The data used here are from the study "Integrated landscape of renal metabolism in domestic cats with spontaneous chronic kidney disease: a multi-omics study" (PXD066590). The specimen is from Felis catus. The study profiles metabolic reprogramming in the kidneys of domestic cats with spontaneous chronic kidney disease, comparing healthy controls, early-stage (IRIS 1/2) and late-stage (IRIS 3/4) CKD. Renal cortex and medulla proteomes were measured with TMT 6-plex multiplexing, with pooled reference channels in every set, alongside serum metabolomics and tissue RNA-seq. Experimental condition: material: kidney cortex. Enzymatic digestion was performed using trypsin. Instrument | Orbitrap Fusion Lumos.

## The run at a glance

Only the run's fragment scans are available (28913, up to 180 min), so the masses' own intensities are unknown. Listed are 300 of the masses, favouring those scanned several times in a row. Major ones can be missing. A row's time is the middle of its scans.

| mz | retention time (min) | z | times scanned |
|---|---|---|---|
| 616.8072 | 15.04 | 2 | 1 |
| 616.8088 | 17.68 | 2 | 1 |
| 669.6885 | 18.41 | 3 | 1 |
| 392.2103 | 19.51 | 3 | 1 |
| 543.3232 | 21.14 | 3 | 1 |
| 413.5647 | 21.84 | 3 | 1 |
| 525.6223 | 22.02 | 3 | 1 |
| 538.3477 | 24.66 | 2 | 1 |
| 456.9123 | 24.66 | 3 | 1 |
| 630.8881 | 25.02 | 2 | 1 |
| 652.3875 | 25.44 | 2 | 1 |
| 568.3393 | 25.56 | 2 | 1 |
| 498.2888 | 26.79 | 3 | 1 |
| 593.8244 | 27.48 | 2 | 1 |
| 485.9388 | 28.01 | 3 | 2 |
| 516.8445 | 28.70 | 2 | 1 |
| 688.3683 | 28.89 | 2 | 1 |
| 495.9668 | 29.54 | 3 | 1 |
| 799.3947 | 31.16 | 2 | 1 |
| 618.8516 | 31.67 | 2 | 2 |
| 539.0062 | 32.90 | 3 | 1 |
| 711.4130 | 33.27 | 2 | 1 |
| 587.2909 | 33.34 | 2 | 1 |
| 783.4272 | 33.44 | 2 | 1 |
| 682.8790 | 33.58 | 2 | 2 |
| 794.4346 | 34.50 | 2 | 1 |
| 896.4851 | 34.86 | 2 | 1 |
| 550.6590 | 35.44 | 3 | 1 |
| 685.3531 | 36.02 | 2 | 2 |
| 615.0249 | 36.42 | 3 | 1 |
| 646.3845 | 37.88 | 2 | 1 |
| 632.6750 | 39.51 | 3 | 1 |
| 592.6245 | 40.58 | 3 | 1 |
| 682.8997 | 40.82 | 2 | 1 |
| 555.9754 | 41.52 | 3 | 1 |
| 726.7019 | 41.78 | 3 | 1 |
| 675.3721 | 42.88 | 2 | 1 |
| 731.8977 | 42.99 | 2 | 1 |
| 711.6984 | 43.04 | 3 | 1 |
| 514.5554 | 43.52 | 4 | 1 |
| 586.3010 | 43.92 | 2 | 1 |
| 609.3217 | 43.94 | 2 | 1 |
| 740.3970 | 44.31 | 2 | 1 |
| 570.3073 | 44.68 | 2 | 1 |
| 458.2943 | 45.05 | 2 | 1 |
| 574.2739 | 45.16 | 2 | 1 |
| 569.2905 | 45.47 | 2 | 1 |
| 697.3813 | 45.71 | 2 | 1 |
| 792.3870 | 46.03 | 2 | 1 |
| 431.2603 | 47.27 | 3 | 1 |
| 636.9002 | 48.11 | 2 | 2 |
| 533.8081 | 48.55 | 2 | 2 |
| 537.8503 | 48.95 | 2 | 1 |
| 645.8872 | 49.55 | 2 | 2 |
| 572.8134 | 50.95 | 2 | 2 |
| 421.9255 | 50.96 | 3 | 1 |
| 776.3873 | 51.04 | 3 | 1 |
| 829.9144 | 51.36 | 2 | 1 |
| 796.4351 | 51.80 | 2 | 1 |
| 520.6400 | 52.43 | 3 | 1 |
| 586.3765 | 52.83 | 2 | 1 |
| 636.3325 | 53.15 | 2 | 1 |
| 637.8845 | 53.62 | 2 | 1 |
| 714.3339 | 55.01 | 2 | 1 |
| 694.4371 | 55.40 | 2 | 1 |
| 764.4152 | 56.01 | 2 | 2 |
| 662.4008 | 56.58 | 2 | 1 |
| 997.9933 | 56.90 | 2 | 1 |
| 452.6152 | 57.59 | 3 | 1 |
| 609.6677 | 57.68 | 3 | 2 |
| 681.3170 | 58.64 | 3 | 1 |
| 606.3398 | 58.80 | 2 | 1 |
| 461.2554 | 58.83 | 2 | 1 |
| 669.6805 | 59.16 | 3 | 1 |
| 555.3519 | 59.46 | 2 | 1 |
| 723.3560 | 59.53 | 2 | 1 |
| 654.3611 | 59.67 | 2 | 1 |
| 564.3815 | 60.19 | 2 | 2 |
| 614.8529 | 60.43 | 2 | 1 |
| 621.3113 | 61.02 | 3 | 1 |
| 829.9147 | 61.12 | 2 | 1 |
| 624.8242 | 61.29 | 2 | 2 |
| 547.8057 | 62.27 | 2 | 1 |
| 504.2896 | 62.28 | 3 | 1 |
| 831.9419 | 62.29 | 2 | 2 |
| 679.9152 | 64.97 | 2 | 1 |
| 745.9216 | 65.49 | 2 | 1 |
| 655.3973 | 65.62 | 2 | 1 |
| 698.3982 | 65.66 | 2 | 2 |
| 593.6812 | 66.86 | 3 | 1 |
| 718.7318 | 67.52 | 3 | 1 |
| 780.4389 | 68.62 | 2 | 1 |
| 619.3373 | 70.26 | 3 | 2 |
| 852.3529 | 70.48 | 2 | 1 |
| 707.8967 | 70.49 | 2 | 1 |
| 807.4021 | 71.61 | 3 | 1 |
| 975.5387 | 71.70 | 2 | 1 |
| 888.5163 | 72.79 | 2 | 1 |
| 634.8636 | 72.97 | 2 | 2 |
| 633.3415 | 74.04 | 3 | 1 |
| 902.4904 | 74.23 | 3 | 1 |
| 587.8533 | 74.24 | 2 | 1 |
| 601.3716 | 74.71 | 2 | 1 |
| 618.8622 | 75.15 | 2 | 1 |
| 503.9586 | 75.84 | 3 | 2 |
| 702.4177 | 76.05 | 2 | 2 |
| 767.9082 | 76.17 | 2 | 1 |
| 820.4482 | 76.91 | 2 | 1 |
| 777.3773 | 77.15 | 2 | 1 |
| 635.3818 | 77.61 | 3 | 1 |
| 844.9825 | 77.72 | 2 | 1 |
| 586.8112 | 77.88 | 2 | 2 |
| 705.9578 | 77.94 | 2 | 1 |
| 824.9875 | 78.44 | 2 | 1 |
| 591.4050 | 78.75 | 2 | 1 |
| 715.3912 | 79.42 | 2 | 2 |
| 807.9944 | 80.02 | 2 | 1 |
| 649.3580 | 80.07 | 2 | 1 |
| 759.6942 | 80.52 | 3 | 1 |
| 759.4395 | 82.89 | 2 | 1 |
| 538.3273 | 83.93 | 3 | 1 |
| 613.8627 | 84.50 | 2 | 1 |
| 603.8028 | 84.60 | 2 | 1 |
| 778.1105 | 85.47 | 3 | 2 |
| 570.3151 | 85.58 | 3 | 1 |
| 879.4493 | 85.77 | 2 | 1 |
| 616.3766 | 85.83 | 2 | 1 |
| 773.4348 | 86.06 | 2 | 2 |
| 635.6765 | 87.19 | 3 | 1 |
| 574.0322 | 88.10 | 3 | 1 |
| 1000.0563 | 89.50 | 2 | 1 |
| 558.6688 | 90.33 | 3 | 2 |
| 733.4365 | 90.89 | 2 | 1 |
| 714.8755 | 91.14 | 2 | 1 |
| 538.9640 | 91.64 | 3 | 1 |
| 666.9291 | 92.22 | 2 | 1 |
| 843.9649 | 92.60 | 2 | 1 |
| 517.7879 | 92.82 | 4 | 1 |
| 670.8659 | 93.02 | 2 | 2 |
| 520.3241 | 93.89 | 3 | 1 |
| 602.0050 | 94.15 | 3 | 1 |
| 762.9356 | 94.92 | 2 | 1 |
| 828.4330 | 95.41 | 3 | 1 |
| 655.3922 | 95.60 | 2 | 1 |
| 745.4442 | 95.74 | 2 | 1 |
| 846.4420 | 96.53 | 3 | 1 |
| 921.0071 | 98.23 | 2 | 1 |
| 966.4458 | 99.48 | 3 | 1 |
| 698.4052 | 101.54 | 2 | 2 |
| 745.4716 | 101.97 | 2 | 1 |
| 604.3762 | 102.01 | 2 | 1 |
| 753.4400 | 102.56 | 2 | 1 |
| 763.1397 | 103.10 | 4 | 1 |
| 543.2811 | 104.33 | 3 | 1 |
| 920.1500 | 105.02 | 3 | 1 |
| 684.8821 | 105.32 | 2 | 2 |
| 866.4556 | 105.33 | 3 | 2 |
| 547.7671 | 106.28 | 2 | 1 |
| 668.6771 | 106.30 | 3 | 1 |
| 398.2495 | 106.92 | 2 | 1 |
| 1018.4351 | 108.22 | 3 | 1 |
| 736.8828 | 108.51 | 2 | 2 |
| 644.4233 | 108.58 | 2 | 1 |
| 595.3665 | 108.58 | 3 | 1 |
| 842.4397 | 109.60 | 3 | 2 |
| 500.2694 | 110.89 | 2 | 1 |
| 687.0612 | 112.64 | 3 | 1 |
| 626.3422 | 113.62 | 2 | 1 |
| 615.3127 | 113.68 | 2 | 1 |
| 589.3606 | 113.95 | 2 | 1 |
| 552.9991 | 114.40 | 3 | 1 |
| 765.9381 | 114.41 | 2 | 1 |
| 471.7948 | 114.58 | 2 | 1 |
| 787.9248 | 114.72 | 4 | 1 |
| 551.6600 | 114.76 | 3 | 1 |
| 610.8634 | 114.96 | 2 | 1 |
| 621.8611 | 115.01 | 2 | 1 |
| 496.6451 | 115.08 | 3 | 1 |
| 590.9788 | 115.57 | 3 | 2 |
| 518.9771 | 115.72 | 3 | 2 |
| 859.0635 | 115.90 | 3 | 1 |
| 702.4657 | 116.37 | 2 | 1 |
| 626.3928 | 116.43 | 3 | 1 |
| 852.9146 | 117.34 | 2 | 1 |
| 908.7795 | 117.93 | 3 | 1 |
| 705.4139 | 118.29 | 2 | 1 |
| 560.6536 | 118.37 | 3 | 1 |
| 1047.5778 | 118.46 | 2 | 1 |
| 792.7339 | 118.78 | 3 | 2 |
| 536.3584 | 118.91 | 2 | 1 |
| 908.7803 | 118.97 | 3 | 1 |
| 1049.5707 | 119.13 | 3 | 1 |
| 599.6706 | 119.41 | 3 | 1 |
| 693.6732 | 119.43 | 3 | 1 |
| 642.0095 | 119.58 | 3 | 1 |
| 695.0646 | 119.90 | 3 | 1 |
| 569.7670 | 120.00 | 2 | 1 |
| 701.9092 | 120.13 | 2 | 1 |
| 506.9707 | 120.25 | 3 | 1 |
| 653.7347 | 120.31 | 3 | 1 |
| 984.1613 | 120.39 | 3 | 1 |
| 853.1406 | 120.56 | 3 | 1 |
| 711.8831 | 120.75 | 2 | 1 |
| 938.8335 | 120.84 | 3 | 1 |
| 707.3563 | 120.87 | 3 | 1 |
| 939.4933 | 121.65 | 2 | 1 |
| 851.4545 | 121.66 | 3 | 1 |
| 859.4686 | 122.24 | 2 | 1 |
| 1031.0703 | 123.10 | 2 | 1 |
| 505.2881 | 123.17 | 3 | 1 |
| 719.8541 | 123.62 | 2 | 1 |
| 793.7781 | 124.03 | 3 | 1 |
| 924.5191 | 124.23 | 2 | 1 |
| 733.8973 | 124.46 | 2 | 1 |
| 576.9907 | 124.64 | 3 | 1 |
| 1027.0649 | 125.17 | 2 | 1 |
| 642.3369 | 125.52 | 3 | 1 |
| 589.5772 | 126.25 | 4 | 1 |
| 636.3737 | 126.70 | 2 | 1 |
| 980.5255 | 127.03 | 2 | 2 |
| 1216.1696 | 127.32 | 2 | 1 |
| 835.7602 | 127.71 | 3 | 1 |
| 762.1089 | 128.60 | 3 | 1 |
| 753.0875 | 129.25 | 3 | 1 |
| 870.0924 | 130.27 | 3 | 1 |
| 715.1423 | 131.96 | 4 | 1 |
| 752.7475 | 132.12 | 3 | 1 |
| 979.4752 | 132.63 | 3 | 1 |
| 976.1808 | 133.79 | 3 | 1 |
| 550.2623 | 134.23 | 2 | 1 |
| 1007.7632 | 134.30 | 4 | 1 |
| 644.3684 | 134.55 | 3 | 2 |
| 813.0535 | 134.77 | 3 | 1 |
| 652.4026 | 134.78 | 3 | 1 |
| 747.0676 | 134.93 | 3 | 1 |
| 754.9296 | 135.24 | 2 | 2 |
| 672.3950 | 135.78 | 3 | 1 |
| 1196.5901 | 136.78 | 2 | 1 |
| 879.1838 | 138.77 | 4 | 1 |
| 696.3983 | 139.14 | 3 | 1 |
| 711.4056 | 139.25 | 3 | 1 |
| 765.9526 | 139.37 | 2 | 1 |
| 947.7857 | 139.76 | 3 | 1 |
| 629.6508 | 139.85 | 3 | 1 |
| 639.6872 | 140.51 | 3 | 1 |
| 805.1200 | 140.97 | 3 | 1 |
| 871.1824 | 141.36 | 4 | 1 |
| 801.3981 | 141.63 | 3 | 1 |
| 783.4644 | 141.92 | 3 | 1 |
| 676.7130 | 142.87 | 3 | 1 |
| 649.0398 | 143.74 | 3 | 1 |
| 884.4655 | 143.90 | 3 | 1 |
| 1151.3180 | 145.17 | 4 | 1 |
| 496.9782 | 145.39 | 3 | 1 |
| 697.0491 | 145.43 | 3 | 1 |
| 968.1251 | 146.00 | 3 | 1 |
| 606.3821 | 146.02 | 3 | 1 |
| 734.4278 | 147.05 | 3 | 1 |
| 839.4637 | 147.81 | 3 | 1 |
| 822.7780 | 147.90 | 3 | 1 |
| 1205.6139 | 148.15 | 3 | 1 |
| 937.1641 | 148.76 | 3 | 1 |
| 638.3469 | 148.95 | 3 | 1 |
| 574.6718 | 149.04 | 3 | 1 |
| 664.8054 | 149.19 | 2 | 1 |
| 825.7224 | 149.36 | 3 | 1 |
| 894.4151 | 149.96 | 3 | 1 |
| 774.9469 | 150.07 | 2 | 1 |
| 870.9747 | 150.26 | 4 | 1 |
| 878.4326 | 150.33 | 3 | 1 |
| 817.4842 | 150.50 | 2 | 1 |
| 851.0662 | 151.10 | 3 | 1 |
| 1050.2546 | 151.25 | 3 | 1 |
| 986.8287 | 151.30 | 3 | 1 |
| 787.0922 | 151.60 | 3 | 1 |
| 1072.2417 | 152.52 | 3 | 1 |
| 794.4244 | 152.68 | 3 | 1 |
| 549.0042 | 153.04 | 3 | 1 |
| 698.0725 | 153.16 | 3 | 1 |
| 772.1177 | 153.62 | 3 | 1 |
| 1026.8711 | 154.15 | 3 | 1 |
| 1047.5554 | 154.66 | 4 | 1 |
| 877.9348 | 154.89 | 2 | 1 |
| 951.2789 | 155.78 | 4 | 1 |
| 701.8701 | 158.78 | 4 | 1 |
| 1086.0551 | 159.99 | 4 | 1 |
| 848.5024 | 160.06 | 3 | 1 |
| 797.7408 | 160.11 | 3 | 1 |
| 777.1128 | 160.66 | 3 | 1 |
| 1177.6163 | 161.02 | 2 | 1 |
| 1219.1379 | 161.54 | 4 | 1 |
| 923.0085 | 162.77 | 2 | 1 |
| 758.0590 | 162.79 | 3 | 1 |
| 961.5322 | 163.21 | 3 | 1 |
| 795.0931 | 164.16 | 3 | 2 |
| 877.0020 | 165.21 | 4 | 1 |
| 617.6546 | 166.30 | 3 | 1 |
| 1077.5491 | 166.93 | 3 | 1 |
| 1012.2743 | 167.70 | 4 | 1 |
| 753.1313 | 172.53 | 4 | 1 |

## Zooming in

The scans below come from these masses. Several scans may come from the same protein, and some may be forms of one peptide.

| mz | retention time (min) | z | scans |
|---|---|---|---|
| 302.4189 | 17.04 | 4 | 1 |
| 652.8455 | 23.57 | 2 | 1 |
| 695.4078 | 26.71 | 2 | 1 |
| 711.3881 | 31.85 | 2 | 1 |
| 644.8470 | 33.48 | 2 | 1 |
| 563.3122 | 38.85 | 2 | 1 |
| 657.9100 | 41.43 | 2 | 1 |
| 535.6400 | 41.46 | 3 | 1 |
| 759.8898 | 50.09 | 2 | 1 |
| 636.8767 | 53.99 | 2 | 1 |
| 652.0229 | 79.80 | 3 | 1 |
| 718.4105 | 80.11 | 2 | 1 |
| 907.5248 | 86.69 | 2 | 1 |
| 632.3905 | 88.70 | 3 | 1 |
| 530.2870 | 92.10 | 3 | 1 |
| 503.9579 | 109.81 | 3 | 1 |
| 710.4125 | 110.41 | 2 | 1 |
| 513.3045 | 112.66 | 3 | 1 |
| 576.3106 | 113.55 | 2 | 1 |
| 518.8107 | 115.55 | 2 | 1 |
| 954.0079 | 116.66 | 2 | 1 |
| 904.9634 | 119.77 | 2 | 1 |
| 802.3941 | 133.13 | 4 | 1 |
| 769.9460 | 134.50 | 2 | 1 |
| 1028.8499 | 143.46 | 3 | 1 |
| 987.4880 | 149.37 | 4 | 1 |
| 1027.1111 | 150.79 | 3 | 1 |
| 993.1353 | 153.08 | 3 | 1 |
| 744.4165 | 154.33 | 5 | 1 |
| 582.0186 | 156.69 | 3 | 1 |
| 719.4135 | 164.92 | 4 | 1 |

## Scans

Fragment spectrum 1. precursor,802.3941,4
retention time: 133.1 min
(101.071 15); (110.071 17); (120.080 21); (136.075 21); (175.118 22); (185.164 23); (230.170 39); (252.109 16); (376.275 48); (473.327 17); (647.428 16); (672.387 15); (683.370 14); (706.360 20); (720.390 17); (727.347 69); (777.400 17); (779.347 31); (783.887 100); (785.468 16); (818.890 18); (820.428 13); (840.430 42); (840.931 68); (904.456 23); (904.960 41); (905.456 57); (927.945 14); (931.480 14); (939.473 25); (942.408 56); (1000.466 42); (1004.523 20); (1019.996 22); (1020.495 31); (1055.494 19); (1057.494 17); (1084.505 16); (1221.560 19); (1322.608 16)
Assignments:
mz,ion
175.12,y1
779.35,y7
942.41,y8
1055.49,y9
727.35,b11^2
783.89,b12^2
840.43,b13^2
904.46,b14^2
1020.00,b16^2
1221.56,b8-17
101.07,Imm-Q
110.07,Imm-H
136.08,Imm-Y
230.17,tag ion
840.93,b13^2 isotope
904.96,b14^2 isotope
905.46,b14^2 2nd isotope
1020.50,b16^2 isotope
Sequence: (+229.16)-HDDRLNEESGALLQC(+57.02)ALLYTSC(+57.02)AGQR
Confidence: high, 90%
Source protein: SEC24 homolog C, COPII coat complex component (SEC24C, A0ABI7ZV11)

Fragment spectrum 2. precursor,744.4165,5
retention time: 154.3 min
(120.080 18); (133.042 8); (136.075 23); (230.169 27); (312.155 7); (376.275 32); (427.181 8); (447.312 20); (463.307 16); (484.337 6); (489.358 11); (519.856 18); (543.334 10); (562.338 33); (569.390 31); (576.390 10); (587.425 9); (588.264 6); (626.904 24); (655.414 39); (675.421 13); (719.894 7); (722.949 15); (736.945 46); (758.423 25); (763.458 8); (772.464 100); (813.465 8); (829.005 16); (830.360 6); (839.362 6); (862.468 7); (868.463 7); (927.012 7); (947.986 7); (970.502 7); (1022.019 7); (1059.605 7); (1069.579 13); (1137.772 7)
Assignments:
mz,ion
376.28,y1
447.31,y2
562.34,y3
675.42,y4
1059.61,y16^2
543.33,b3
758.42,b5
970.50,b7
1069.58,b8
312.16,internal PDV
427.18,internal PDVD
588.26,internal PEFVD
120.08,Imm-F
230.17,tag ion
Sequence: (+229.16)-ELASQPDVDGFLVGGASLK(+229.16)PEFVDIIN(+0.98)AK(+229.16)
Confidence: high, 90%
Source protein: Triosephosphate isomerase (USP5, A0ABI7XRR2)

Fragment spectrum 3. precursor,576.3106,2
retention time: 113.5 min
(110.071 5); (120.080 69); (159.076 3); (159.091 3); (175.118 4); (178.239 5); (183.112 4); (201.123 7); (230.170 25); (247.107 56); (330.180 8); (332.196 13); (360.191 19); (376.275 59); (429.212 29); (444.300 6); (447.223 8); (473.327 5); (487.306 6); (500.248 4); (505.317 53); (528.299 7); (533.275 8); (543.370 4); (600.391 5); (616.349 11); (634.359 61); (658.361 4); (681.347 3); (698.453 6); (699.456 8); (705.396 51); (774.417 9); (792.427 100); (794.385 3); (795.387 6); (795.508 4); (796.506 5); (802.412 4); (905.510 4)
Assignments:
mz,ion
376.28,y1
505.32,y2
634.36,y3
705.40,y4
792.43,y5
905.51,y6
247.11,b2
360.19,b3
447.22,b4
487.31,y2-18
616.35,y3-18
774.42,y5-18
429.21,b4-18
500.25,b5-18
332.20,a3
159.08,internal SA
183.11,internal LS-18
201.12,internal LS
120.08,Imm-F
230.17,tag ion
Sequence: (+42.01)-GFLSAEEK(+229.16)
Confidence: very high, 99%
Source protein: a variant or close relative of Hemoglobin subunit beta-A/B (HBB, P07412)

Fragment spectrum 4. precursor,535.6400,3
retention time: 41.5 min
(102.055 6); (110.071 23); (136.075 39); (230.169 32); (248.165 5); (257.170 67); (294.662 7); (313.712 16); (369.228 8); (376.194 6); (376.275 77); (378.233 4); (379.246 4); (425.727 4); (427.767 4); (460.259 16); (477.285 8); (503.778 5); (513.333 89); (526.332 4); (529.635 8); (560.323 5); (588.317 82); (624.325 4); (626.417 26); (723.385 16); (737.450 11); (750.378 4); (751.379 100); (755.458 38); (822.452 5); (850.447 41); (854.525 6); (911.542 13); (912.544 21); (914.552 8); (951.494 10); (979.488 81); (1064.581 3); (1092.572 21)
Assignments:
mz,ion
376.28,y1
513.33,y2
257.17,y2^2
626.42,y3
313.71,y3^2
755.46,y4
378.23,y4^2
854.53,y5
427.77,y5^2
460.26,b2
588.32,b3
751.38,b4
850.45,b5
979.49,b6
1092.57,b7
737.45,y4-18
369.23,y4-18^2
560.32,a3
723.39,a4
822.45,a5
951.49,a6
1064.58,a7
529.64,precursor-18^3
102.06,Imm-E
110.07,Imm-H
136.08,Imm-Y
230.17,tag ion
Sequence: (+229.16)-TEQYVELHK(+229.16)
Confidence: very high, 99%
Source protein: MoaB/Mog domain-containing protein (GPHN, A0ABI8A6I7)

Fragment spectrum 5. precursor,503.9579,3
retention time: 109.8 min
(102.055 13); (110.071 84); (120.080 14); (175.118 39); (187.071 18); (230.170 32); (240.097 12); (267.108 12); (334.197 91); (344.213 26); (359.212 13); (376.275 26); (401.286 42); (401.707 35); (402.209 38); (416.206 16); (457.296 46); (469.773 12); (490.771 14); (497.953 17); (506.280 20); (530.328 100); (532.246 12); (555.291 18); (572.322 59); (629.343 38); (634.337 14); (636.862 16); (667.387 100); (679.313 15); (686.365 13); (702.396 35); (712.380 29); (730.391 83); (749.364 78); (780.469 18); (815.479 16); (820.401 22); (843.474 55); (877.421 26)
Assignments:
mz,ion
175.12,y1
401.29,y3
530.33,y4
667.39,y5
334.20,y5^2
780.47,y6
469.77,y8^2
344.21,b1
457.30,b2
572.32,b3
629.34,b4
730.39,b5
843.47,b6
490.77,b7^2
555.29,b8^2
712.38,b5-18
702.40,a5
815.48,a6
497.95,precursor-18^3
267.11,internal HE
102.06,Imm-E
110.07,Imm-H
230.17,tag ion
Sequence: (+229.16)-NLN(+0.98)GTLHELLR
Confidence: very high, 99%
Source protein: Delta-1-pyrroline-5-carboxylate synthase (ALDH18A1, A0ABI7WVH9)

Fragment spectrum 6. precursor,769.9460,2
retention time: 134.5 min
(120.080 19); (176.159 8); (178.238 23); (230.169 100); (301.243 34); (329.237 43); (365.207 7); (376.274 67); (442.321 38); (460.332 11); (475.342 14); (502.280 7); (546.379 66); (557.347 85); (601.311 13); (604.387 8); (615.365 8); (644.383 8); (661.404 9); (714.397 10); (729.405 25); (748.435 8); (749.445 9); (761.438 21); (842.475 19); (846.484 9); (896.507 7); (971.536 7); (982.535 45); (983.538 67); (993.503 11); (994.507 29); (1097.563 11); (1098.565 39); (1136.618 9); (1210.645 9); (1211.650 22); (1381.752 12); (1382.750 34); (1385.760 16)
Assignments:
mz,ion
376.27,y1
546.38,y3
661.40,y4
748.44,y5
982.54,y7
1097.56,y8
1210.65,y9
329.24,b1
442.32,b2
557.35,b3
644.38,b4
993.50,b7
301.24,a1
120.08,Imm-F
230.17,tag ion
Sequence: (+229.16)-VLN(+0.98)SFSDGLK(+229.16)
Confidence: very high, 99%
Source protein: Hemoglobin subunit beta-A/B (HBB, P07412) (or a close relative)

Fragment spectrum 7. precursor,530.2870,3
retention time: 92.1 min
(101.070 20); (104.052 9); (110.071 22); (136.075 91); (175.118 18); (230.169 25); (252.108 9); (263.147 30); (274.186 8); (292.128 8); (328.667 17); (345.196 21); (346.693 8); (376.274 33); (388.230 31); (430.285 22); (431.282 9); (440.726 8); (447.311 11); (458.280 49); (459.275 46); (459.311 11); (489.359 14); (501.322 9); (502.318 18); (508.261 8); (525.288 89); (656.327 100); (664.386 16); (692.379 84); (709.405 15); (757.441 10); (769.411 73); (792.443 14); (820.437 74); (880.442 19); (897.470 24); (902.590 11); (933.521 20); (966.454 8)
Assignments:
mz,ion
175.12,y1
274.19,y2
388.23,y3
525.29,y4
263.15,y4^2
656.33,y5
328.67,y5^2
769.41,y6
897.47,y7
345.20,b1
458.28,b2
692.38,b4
820.44,b5
933.52,b6
508.26,y4-17
880.44,y7-17
440.73,y7-17^2
430.29,a2
501.32,a3
664.39,a4
792.44,a5
252.11,internal HN
292.13,internal YQ
101.07,Imm-Q
104.05,Imm-M
110.07,Imm-H
136.08,Imm-Y
230.17,tag ion
Sequence: (+229.16)-DIAYQLMHNVR
Confidence: very high, 99%
Source protein: Alkaline phosphatase, tissue-nonspecific isozyme (ALPL, Q29486)

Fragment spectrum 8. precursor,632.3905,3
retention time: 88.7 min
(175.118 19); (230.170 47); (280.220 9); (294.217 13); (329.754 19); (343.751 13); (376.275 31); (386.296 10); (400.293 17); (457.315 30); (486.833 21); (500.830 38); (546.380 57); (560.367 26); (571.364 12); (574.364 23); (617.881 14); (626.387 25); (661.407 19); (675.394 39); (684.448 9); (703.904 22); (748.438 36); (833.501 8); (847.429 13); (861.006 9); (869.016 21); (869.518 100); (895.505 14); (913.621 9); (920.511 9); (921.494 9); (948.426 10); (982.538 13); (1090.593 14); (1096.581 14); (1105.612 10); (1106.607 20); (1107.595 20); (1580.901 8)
Against scan 6, the neutral mass is about 356.27 Da heavier. The peaks in common include scan 6's y1, y3, y4, y5 and y7. Shifted by that mass: that scan's b3 to 913.62 (b4 here).
Assignments:
mz,ion
376.28,y1
546.38,y3
661.41,y4
748.44,y5
895.51,y6
982.54,y7
1096.58,y8
294.22,b1^2
343.75,b2^2
400.29,b3^2
913.62,b4
457.32,b4^2
500.83,b5^2
574.36,b6^2
617.88,b7^2
675.39,b8^2
703.90,b9^2
626.39,precursor-18^3
230.17,tag ion
Sequence: (+229.16)-K(+229.16)VLNSFSDGLK(+229.16)
Confidence: very high, 99%
Source protein: Hemoglobin subunit beta-A/B (HBB, P07412) (or a close relative)

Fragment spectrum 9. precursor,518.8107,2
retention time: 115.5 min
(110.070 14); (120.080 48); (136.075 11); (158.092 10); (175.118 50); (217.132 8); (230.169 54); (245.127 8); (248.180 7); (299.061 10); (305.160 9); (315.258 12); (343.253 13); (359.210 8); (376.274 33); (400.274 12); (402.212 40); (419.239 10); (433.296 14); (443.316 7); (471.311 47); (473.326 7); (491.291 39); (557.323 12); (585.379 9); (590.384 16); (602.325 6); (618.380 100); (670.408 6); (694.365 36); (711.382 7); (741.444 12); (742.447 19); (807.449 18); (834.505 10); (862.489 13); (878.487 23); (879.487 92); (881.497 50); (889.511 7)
Assignments:
mz,ion
175.12,y1
419.24,y3
694.37,y6
343.25,b1
400.27,b2
471.31,b3
618.38,b4
158.09,y1-17
305.16,y2-17
402.21,y3-17
315.26,a1
443.32,a3
590.38,a4
217.13,internal FP-28
245.13,internal FP
120.08,Imm-F
230.17,tag ion
Sequence: (+229.16)-LGAFPFR
Confidence: very high, 99%
Source protein: 4-hydroxy-2-oxoglutarate aldolase 1 (HOGA1, A0ABI7Y8B5)

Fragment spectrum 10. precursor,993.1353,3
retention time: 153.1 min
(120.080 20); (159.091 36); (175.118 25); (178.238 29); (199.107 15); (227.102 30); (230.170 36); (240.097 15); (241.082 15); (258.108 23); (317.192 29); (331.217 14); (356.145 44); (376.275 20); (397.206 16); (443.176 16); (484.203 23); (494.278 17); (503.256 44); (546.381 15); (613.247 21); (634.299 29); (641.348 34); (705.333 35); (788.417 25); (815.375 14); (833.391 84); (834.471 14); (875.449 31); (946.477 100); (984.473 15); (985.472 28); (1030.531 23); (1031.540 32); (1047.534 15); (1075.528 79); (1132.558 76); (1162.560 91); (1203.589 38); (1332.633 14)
Assignments:
mz,ion
175.12,y1
317.19,y3
503.26,y5
634.30,y6
705.33,y7
833.39,y8
1132.56,y10
1203.59,y11
1332.63,y12
331.22,b1
494.28,b2
641.35,b3
788.42,b4
875.45,b5
946.48,b6
1075.53,b7
1162.56,b8
815.38,y8-18
1047.53,a7
199.11,internal PE-28
227.10,internal PE
240.10,internal EQ-18
258.11,internal EQ
356.15,internal PEE
443.18,internal ESPE
484.20,internal PEEQ
613.25,internal PEEQE
120.08,Imm-F
159.09,Imm-W
230.17,tag ion
Sequence: (+229.16)-TYFFSAESPEEQEAWIQAMGEAAR
Confidence: very high, 99%
Source protein: Pleckstrin homology domain containing A6 (PLEKHA6, A0ABI7Z532)

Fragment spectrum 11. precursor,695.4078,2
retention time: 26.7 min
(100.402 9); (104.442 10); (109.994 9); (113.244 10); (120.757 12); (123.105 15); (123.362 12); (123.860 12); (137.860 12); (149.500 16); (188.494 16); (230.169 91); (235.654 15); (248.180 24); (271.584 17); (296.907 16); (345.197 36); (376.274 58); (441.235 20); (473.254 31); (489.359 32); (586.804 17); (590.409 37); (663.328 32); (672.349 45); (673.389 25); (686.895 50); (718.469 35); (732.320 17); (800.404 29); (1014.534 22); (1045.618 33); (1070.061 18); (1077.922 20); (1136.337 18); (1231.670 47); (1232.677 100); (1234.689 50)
Assignments:
mz,ion
376.27,y1
489.36,y2
590.41,y3
718.47,y4
1045.62,y7
345.20,b1
473.25,b2
672.35,b4
800.40,b5
1014.53,b7
686.90,precursor-17^2
230.17,tag ion
Sequence: (+229.16)-DQAQQTLK(+229.16)
Confidence: very high, 99%
Source protein: Alkaline phosphatase, tissue-nonspecific isozyme (ALPL, Q29486)

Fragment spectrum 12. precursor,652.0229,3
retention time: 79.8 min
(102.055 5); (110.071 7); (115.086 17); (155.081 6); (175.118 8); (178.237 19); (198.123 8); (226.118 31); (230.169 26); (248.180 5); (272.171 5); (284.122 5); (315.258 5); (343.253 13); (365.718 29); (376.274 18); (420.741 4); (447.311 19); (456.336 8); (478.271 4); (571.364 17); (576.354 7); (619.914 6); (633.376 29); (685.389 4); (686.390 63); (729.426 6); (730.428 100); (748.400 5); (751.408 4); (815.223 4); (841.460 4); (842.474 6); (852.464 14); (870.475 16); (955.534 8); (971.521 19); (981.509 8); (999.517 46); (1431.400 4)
Assignments:
mz,ion
376.27,y1
447.31,y2
576.35,y3
633.38,y4
730.43,y5
365.72,y5^2
955.53,y7
478.27,y7^2
343.25,b1
456.34,b2
571.36,b3
686.39,b4
870.48,b6
999.52,b7
841.46,y6-17
420.74,y6-18^2
852.46,b6-18
981.51,b7-18
315.26,a1
842.47,a6
971.52,a7
155.08,internal PG
198.12,internal PQ-28
226.12,internal PQ
284.12,internal PGE
102.06,Imm-E
230.17,tag ion
Sequence: (+229.16)-ILDDPSEPQPGEAK(+229.16)
Confidence: very high, 99%
Source protein: Carnitine palmitoyltransferase 1A (A0ABI8ASE5)

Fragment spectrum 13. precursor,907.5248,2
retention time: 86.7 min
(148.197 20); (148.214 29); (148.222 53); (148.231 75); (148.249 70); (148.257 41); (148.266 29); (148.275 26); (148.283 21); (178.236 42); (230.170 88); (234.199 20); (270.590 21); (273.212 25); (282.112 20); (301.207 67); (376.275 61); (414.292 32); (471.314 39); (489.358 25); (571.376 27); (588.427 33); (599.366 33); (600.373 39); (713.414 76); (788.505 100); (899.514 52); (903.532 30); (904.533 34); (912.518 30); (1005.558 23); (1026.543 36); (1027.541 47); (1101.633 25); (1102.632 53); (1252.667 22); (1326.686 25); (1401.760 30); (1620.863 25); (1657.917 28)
Assignments:
mz,ion
1101.63,y7
301.21,b1
414.29,b2
471.31,b3
599.37,b4
713.41,b5
273.21,a1
571.38,a4
230.17,tag ion
Sequence: (+229.16)-ALGQNK(+229.16)SHTPFR
Confidence: high, 90%
Source protein: Kinesin-like protein (KIF2B, A0ABI7ZVY8)

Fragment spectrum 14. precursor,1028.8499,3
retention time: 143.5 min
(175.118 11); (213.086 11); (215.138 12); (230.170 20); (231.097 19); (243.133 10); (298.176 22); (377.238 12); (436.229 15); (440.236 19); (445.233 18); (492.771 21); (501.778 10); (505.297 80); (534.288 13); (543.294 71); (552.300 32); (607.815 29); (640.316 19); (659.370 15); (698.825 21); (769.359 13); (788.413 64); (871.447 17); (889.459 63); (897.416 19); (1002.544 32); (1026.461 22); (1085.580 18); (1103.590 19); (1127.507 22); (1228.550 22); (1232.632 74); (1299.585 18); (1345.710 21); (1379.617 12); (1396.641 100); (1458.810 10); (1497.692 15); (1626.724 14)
Assignments:
mz,ion
175.12,y1
440.24,y3
640.32,y5
769.36,y6
897.42,y7
1026.46,y8
1127.51,y9
1228.55,y10
1299.59,y11
1396.64,y12
698.83,y12^2
1497.69,y13
1626.72,y14
377.24,b1
505.30,b2
659.37,b4
788.41,b5
889.46,b6
1002.54,b7
1103.59,b8
1232.63,b9
1345.71,b10
1458.81,b11
1379.62,y12-17
871.45,b6-18
1085.58,b8-18
213.09,internal ET-18
215.14,internal TL
231.10,internal ET
243.13,internal EI
230.17,tag ion
Sequence: (+229.16)-FQPGETLTEILETPATTEQEAEHQR
Confidence: very high, 99%
Source protein: IQ motif containing GTPase activating protein 1 (IQGAP1, A0ABI7Y4J9)

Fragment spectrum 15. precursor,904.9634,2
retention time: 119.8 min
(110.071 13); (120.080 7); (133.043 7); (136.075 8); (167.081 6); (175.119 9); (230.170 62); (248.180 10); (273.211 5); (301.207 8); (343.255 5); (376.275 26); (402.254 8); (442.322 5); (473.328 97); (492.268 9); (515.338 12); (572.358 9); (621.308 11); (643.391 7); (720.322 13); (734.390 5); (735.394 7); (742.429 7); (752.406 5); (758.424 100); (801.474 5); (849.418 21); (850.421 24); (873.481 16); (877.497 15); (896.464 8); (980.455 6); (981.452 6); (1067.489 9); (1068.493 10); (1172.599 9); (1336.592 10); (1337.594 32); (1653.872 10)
Assignments:
mz,ion
376.28,y1
473.33,y2
742.43,y5
492.27,b2
621.31,b3
734.39,b4
849.42,b5
980.46,b6
1067.49,b7
1336.59,b10
120.08,Imm-F
230.17,tag ion
981.45,b6 isotope
1068.49,b7 isotope
Sequence: (+229.16)-FDELDMSPGDPK(+229.16)
Confidence: very high, 99%
Source protein: Rab-GAP TBC domain-containing protein (TBC1D10A, A0ABI7YQM1)

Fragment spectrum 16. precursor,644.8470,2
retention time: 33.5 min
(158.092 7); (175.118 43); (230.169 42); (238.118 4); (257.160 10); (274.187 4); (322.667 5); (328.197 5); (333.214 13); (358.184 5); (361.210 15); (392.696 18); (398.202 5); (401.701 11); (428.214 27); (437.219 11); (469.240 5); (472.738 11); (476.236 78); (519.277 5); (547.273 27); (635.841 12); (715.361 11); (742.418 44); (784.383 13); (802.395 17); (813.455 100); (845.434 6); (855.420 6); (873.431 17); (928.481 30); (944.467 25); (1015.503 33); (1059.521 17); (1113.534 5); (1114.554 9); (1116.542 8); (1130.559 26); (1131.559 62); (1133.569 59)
Assignments:
mz,ion
175.12,y1
274.19,y2
742.42,y8
813.46,y9
928.48,y10
361.21,b1
476.24,b2
547.27,b3
715.36,b5
802.40,b6
873.43,b7
944.47,b8
1015.50,b9
158.09,y1-17
257.16,y2-17
328.20,y3-17
784.38,b6-18
855.42,b7-18
333.21,a1
519.28,a3
845.43,a7
635.84,precursor-18^2
398.20,internal PASAA
469.24,internal PASAAA
230.17,tag ion
Sequence: (+229.16)-MDAPASAAAVR
Confidence: very high, 99%
Source protein: NADP-dependent oxidoreductase domain-containing protein (A0ABI7ZPU9)

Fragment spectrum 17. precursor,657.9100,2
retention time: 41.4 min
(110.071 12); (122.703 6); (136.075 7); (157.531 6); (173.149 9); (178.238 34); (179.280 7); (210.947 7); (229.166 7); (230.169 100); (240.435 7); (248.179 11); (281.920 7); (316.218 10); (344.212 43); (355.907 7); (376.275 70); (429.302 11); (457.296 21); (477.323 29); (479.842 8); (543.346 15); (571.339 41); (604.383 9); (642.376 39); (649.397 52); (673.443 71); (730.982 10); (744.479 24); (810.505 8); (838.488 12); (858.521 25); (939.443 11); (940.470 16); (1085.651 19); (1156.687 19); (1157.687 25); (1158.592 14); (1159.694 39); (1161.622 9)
Assignments:
mz,ion
376.28,y1
477.32,y2
673.44,y4
744.48,y5
858.52,y6
344.21,b1
457.30,b2
571.34,b3
642.38,b4
316.22,a1
429.30,a2
543.35,a3
649.40,precursor-17^2
230.17,tag ion
Sequence: (+229.16)-NLNAPVTK(+229.16)
Confidence: very high, 99%
Source protein: Pleckstrin homology domain containing A6 (PLEKHA6, A0ABI7Z532)

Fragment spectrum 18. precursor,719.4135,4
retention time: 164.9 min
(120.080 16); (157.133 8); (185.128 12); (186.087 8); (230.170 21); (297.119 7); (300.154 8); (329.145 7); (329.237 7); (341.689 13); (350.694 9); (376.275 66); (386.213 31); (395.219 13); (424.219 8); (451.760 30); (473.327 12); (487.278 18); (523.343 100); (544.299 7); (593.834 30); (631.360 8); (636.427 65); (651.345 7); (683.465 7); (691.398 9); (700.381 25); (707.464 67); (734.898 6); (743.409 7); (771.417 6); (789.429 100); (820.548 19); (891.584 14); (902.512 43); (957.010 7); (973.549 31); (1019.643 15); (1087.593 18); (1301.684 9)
Assignments:
mz,ion
376.28,y1
523.34,y2
636.43,y3
707.46,y4
820.55,y5
891.58,y6
1019.64,y8
329.24,b1
631.36,b4
789.43,b6
902.51,b7
973.55,b8
1087.59,b9
1301.68,b11
700.38,b5-18
771.42,b6-18
157.13,internal AL-28
185.13,internal AL
186.09,internal AN
300.15,internal DLA
329.15,internal NVD
120.08,Imm-F
230.17,tag ion
Sequence: (+229.16)-VNTSSALANVDLALEQGAALALFK(+229.16)
Confidence: very high, 99%
Source protein: IQ motif containing GTPase activating protein 1 (IQGAP1, A0ABI7Y4J9)

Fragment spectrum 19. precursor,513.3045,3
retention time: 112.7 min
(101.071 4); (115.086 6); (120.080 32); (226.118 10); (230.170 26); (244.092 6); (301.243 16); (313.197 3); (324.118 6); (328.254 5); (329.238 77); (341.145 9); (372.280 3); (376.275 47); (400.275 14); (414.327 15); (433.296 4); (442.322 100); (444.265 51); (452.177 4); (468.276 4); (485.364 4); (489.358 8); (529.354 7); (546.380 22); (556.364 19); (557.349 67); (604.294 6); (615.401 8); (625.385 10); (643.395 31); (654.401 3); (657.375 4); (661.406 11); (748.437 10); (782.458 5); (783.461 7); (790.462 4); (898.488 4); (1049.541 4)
Against scan 6, the neutral mass is about 0.99 Da lighter. Recurring here: that scan's b1, b2, y1, y3, y4 and y5. Moved by the same mass: scan 6's b3 to 556.36, b4 to 643.40.
Assignments:
mz,ion
376.28,y1
489.36,y2
546.38,y3
661.41,y4
748.44,y5
329.24,b1
442.32,b2
556.36,b3
643.40,b4
790.46,b5
1049.54,b8
529.35,y3-17
625.39,b4-18
301.24,a1
414.33,a2
615.40,a4
120.08,Imm-F
230.17,tag ion
Sequence: (+229.16)-VLNSFSDGLK(+229.16)
Confidence: very high, 99%
Source protein: Hemoglobin subunit beta-A/B (HBB, P07412) (or a close relative)

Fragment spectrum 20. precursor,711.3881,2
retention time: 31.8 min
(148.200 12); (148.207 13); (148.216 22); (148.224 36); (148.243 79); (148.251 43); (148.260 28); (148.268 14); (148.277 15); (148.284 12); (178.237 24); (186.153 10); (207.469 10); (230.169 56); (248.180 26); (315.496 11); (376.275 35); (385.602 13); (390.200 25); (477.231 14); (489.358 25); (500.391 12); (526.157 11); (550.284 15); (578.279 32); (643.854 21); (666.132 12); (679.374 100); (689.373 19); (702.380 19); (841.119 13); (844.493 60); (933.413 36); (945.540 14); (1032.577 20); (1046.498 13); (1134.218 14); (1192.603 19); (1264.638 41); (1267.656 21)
Assignments:
mz,ion
376.28,y1
489.36,y2
844.49,y5
945.54,y6
1032.58,y7
390.20,b1
477.23,b2
578.28,b3
933.41,b6
1046.50,b7
550.28,a3
702.38,precursor-18^2
230.17,tag ion
Sequence: (+229.16)-C(+57.02)STPEEIK(+229.16)
Confidence: very high, 99%
Source protein: ADF-H domain-containing protein (DSTN, A0ABI7VVZ3)

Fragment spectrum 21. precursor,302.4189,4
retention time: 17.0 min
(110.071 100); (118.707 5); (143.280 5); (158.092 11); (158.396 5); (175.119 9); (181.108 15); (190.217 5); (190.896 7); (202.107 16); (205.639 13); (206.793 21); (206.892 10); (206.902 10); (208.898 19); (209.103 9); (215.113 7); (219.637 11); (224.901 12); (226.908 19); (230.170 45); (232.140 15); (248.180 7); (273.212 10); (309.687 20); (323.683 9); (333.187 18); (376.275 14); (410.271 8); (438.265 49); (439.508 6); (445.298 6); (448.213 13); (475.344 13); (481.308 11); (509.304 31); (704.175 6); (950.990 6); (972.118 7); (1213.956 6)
Assignments:
mz,ion
175.12,y1
232.14,y2
333.19,y3
448.21,y4
438.27,b2
219.64,b2^2
509.30,b3
323.68,b4^2
158.09,y1-17
215.11,y2-17
273.21,a1
410.27,a2
481.31,a3
181.11,internal HA-28
209.10,internal HA
110.07,Imm-H
230.17,tag ion
Sequence: (+229.16)-AHAHLDTGR
Confidence: very high, 99%
Source protein: Glucosidase II alpha subunit (GANAB, A0ABI8ARR4)

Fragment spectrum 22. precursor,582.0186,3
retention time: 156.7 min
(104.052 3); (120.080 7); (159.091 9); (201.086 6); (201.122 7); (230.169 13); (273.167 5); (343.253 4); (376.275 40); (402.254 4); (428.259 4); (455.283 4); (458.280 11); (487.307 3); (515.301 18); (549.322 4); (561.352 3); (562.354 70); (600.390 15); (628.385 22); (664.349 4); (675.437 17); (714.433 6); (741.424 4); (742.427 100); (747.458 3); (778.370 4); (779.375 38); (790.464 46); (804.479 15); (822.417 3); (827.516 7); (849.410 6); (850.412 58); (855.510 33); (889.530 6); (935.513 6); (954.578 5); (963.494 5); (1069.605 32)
Assignments:
mz,ion
376.28,y1
562.35,y2
675.44,y3
790.46,y4
889.53,y5
343.25,b1
458.28,b2
515.30,b3
628.39,b4
742.43,b5
855.51,b6
954.58,b7
1069.61,b8
273.17,y2-17^2
487.31,a3
600.39,a4
714.43,a5
827.52,a6
159.09,Imm-W
230.17,tag ion
Sequence: (+229.16)-LDGLNLVDIWK(+229.16)
Confidence: very high, 99%
Source protein: Alkaline phosphatase, tissue-nonspecific isozyme (ALPL, Q29486)

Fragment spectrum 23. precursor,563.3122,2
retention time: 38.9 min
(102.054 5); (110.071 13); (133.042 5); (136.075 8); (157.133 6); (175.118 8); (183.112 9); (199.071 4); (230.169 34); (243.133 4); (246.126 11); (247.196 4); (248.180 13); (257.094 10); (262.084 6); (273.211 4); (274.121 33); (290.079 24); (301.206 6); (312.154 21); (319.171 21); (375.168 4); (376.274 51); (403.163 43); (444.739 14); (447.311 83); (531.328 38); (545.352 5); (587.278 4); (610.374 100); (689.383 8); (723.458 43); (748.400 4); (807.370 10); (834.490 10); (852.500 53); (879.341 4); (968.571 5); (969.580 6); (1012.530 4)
Assignments: none made
Sequence: no confident match

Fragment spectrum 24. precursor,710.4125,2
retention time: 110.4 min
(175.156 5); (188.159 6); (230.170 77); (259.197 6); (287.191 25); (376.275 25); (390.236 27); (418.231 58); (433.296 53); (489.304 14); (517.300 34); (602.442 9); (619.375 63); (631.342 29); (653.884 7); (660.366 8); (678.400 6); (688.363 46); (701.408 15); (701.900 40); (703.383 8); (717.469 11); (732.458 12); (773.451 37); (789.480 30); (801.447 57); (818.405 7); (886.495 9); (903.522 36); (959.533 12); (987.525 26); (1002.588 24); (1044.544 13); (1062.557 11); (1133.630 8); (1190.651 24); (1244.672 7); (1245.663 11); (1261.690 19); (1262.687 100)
Assignments:
mz,ion
376.28,y1
433.30,y2
619.38,y3
732.46,y4
789.48,y5
903.52,y6
1002.59,y7
1133.63,y8
287.19,b1
418.23,b2
517.30,b3
631.34,b4
688.36,b5
801.45,b6
987.53,b7
1044.54,b8
886.50,y6-17
259.20,a1
390.24,a2
489.30,a3
660.37,a5
773.45,a6
959.53,a7
701.41,precursor-18^2
701.90,precursor-17^2
230.17,tag ion
Sequence: (+229.16)-GMVNGLWGK(+229.16)
Confidence: very high, 99%
Source protein: a variant or close relative of Hemoglobin subunit beta-A/B (HBB, P07412)

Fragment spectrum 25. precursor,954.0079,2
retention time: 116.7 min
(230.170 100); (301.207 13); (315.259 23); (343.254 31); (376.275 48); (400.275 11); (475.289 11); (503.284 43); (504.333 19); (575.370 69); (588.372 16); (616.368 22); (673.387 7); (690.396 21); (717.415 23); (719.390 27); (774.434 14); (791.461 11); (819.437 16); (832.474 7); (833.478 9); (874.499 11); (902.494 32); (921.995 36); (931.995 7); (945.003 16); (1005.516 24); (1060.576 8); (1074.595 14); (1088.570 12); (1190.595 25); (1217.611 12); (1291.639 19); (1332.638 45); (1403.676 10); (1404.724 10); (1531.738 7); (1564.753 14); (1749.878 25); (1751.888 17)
Assignments:
mz,ion
376.28,y1
504.33,y2
575.37,y3
690.40,y4
819.44,y5
1005.52,y6
1190.60,y8
1291.64,y9
1404.72,y10
1564.75,y11
343.25,b1
503.28,b2
616.37,b3
717.42,b4
774.43,b5
902.49,b6
1088.57,b7
1217.61,b8
1332.64,b9
1403.68,b10
1531.74,b11
315.26,a1
475.29,a2
588.37,a3
874.50,a6
1060.58,a7
945.00,precursor-18^2
230.17,tag ion
Sequence: (+229.16)-LC(+57.02)LTGQWEDAQK(+229.16)
Confidence: very high, 99%
Source protein: 4-hydroxy-2-oxoglutarate aldolase 1 (HOGA1, A0ABI7Y8B5)

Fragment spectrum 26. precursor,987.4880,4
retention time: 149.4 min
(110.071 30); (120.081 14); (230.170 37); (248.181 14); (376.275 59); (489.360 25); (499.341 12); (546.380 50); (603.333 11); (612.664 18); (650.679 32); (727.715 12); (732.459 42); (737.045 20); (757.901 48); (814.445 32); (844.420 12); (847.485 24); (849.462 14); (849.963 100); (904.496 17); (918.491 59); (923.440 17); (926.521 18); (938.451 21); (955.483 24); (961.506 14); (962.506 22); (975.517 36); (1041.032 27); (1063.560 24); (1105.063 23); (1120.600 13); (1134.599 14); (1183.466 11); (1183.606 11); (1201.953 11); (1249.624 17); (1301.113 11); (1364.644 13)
Assignments:
mz,ion
376.28,y1
489.36,y2
546.38,y3
732.46,y4
847.49,y5
962.51,y6
1063.56,y7
1134.60,y8
1249.62,y9
1364.64,y10
757.90,b11^2
814.45,b12^2
849.96,b13^2
918.49,b14^2
612.66,b14^3
975.52,b15^2
650.68,b15^3
1041.03,b16^2
1105.06,b17^2
737.05,b17^3
938.45,b22^3
110.07,Imm-H
230.17,tag ion
Sequence: (+229.16)-NLSQILSDREEIAHNMQC(+57.02)TLDDATDDWGIK(+229.16)
Confidence: very high, 99%
Source protein: Band 7 domain-containing protein (STOM, A0ABI7WYG0)

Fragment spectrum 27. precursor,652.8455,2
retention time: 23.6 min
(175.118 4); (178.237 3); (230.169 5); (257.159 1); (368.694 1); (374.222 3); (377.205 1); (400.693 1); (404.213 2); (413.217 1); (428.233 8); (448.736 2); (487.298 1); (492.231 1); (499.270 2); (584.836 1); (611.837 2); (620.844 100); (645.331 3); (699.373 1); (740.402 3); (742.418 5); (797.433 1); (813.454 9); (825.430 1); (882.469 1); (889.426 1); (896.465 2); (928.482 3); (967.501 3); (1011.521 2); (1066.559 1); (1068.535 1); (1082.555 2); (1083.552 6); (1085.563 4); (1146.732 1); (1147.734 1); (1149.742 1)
Compared with scan 16, the neutral mass is about 16.00 Da heavier. Recurring here: that scan's y1, y8, y9 and y10. Moved by the same mass: scan 16's b1 to 377.21, b2 to 492.23, b7 to 889.43.
Assignments:
mz,ion
175.12,y1
487.30,y5
742.42,y8
813.45,y9
928.48,y10
377.21,b1
492.23,b2
889.43,b7
257.16,y2-17
428.23,b2-64
499.27,b3-64
825.43,b7-64
896.47,b8-64
967.50,b9-64
620.84,precursor-64^2
230.17,tag ion
Sequence: (+229.16)-M(+15.99)DAPASAAAVR
Confidence: high, 90%
Source protein: NADP-dependent oxidoreductase domain-containing protein (A0ABI7ZPU9)

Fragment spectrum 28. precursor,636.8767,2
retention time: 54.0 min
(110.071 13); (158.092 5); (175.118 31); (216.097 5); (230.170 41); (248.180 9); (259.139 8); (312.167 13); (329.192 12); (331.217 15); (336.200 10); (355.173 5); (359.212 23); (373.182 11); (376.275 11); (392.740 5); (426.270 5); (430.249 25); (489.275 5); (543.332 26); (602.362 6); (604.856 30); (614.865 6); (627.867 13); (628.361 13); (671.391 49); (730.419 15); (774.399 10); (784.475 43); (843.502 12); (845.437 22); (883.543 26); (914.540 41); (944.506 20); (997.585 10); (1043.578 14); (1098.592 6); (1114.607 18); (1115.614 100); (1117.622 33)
Assignments:
mz,ion
175.12,y1
489.28,y4
602.36,y5
730.42,y6
843.50,y7
914.54,y8
359.21,b1
430.25,b2
543.33,b3
671.39,b4
784.48,b5
883.54,b6
997.59,b7
158.09,y1-17
259.14,y2-17
373.18,y3-17
331.22,a1
627.87,precursor-18^2
628.36,precursor-17^2
216.10,internal NT
426.27,internal AIQL
230.17,tag ion
Sequence: (+229.16)-EAIQLVNTR
Confidence: very high, 99%
Source protein: Delta-1-pyrroline-5-carboxylate synthase (ALDH18A1, A0ABI7WVH9)

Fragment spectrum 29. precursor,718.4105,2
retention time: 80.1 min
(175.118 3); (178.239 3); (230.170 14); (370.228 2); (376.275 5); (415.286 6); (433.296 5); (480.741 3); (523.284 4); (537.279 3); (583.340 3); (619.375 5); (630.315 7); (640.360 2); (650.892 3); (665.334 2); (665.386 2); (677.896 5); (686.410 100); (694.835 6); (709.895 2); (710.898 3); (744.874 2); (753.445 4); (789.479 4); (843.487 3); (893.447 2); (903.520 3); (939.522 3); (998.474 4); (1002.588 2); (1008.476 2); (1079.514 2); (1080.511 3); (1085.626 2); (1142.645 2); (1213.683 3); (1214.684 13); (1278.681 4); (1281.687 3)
Relative to scan 24, this peptide measures about 16.00 Da heavier. Shared peaks include that scan's y1, y2, y3, y5, y6 and y7.
Assignments:
mz,ion
376.28,y1
433.30,y2
619.38,y3
789.48,y5
903.52,y6
1002.59,y7
415.29,y2-18
1085.63,y8-64
370.23,b2-64
583.34,b4-64
630.32,b4-17
640.36,b5-64
753.45,b6-64
939.52,b7-64
686.41,precursor-64^2
709.90,precursor-17^2
230.17,tag ion
Sequence: (+229.16)-GM(+15.99)VNGLWGK(+229.16)
Confidence: high, 90%
Source protein: a variant or close relative of Hemoglobin subunit beta-A/B (HBB, P07412)

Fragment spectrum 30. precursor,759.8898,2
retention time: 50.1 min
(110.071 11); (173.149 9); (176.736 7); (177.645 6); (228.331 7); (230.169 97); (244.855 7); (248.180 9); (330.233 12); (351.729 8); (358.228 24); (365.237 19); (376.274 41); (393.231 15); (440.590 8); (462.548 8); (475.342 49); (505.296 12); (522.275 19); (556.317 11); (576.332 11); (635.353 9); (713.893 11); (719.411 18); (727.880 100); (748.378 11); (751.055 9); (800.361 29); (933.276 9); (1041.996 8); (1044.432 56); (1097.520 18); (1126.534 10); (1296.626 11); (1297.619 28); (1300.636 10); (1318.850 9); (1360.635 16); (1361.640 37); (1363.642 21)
Assignments:
mz,ion
376.27,y1
475.34,y2
719.41,y4
1126.53,y7
393.23,b1
522.28,b2
800.36,b4
1044.43,b6
365.24,a1
230.17,tag ion
Sequence: (+229.16)-YEYDEDVK(+229.16)
Confidence: very high, 99%
Source protein: Triosephosphate isomerase (USP5, A0ABI7XRR2)

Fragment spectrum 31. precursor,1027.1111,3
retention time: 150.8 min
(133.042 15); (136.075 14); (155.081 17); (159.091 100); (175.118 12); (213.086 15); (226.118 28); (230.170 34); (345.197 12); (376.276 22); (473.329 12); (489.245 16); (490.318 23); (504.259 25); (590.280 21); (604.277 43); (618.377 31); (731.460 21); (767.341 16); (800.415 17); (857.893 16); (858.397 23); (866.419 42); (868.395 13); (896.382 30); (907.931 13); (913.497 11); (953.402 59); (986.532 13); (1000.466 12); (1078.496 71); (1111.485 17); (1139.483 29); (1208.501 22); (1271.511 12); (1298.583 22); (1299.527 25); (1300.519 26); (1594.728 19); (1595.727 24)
Assignments:
mz,ion
175.12,y1
504.26,y4
866.42,y7
1078.50,y9
1298.58,y11
1594.73,y15
345.20,b1
489.25,b3
604.28,b4
767.34,b5
896.38,b6
953.40,b7
1139.48,b8
1111.49,a8
155.08,internal PG
213.09,internal PD
226.12,internal PGA
133.04,Imm-C(cam)
136.08,Imm-Y
159.09,Imm-W
230.17,tag ion
1595.73,y15 isotope
Sequence: (+229.16)-DGSDYEGWC(+57.02)WPGAAGYPDFTNPTMR
Confidence: very high, 99%
Source protein: Glucosidase II alpha subunit (GANAB, A0ABI8ARR4)

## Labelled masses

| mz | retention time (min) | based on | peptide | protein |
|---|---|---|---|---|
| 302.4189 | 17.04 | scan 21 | (+229.16)-AHAHLDTGR | GANAB |
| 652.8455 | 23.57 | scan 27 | (+229.16)-M(+15.99)DAPASAAAVR | NADP-dependent oxidoreductase domain-containing protein (A0ABI7ZPU9) |
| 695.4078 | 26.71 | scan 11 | (+229.16)-DQAQQTLK(+229.16) | ALPL |
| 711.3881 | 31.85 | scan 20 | (+229.16)-C(+57.02)STPEEIK(+229.16) | DSTN |
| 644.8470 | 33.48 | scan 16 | (+229.16)-MDAPASAAAVR | NADP-dependent oxidoreductase domain-containing protein (A0ABI7ZPU9) |
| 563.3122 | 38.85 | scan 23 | unassigned | - |
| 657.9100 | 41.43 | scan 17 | (+229.16)-NLNAPVTK(+229.16) | PLEKHA6 |
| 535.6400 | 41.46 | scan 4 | (+229.16)-TEQYVELHK(+229.16) | GPHN |
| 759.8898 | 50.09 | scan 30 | (+229.16)-YEYDEDVK(+229.16) | USP5 |
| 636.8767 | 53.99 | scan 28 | (+229.16)-EAIQLVNTR | ALDH18A1 |
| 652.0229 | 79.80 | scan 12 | (+229.16)-ILDDPSEPQPGEAK(+229.16) | Carnitine palmitoyltransferase 1A (A0ABI8ASE5) |
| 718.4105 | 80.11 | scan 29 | (+229.16)-GM(+15.99)VNGLWGK(+229.16) | a variant or close relative of HBB |
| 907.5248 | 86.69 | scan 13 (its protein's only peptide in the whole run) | (+229.16)-ALGQNK(+229.16)SHTPFR | KIF2B (rests on one peptide) |
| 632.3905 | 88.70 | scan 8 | (+229.16)-K(+229.16)VLNSFSDGLK(+229.16) | HBB (or a close relative) |
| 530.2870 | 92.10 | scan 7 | (+229.16)-DIAYQLMHNVR | ALPL |
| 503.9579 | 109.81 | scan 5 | (+229.16)-NLN(+0.98)GTLHELLR | ALDH18A1 |
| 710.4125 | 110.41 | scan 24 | (+229.16)-GMVNGLWGK(+229.16) | a variant or close relative of HBB |
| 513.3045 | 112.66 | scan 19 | (+229.16)-VLNSFSDGLK(+229.16) | HBB (or a close relative) |
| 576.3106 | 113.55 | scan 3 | (+42.01)-GFLSAEEK(+229.16) | a variant or close relative of HBB |
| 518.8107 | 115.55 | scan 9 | (+229.16)-LGAFPFR | HOGA1 |
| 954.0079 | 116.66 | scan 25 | (+229.16)-LC(+57.02)LTGQWEDAQK(+229.16) | HOGA1 |
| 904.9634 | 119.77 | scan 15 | (+229.16)-FDELDMSPGDPK(+229.16) | TBC1D10A |
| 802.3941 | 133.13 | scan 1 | (+229.16)-HDDRLNEESGALLQC(+57.02)ALLYTSC(+57.02)AGQR | SEC24C |
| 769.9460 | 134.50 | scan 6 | (+229.16)-VLN(+0.98)SFSDGLK(+229.16) | HBB (or a close relative) |
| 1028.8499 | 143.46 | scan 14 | (+229.16)-FQPGETLTEILETPATTEQEAEHQR | IQGAP1 |
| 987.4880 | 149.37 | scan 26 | (+229.16)-NLSQILSDREEIAHNMQC(+57.02)TLDDATDDWGIK(+229.16) | STOM |
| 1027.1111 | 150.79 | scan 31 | (+229.16)-DGSDYEGWC(+57.02)WPGAAGYPDFTNPTMR | GANAB |
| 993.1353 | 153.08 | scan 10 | (+229.16)-TYFFSAESPEEQEAWIQAMGEAAR | PLEKHA6 |
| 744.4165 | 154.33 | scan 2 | (+229.16)-ELASQPDVDGFLVGGASLK(+229.16)PEFVDIIN(+0.98)AK(+229.16) | USP5 |
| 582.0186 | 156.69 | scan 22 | (+229.16)-LDGLNLVDIWK(+229.16) | ALPL |
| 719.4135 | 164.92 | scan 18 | (+229.16)-VNTSSALANVDLALEQGAALALFK(+229.16) | IQGAP1 |

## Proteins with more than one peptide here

- Scans 2 and 30: 2 peptides of Triosephosphate isomerase (USP5, A0ABI7XRR2). These scans cover residues 147-154 and 1061-1089 of its 1090 residues.
- Scans 3, 6, 8, 19, 24 and 29: 4 peptides of Hemoglobin subunit beta-A/B (HBB, P07412) or of its close relatives.
- Scans 5 and 28: 2 peptides of Delta-1-pyrroline-5-carboxylate synthase (ALDH18A1, A0ABI7WVH9). These scans cover residues 204-214 and 533-541 of its 797 residues.
- Scans 7, 11 and 22: 3 peptides of Alkaline phosphatase, tissue-nonspecific isozyme (ALPL, Q29486). These scans cover residues 31-38, 203-213 and 247-257 of its 524 residues.
- Scans 9 and 25: 2 peptides of 4-hydroxy-2-oxoglutarate aldolase 1 (HOGA1, A0ABI7Y8B5). These scans cover residues 64-70 and 93-104 of its 164 residues.
- Scans 10 and 17: 2 peptides of Pleckstrin homology domain containing A6 (PLEKHA6, A0ABI7Z532). These scans cover residues 159-166 and 259-282 of its 1205 residues.
- Scans 14 and 18: 2 peptides of IQ motif containing GTPase activating protein 1 (IQGAP1, A0ABI7Y4J9). These scans cover residues 303-326 and 1398-1422 of its 1657 residues.
- Scans 21 and 31: 2 peptides of Glucosidase II alpha subunit (GANAB, A0ABI8ARR4). These scans cover residues 494-518 and 675-683 of its 944 residues.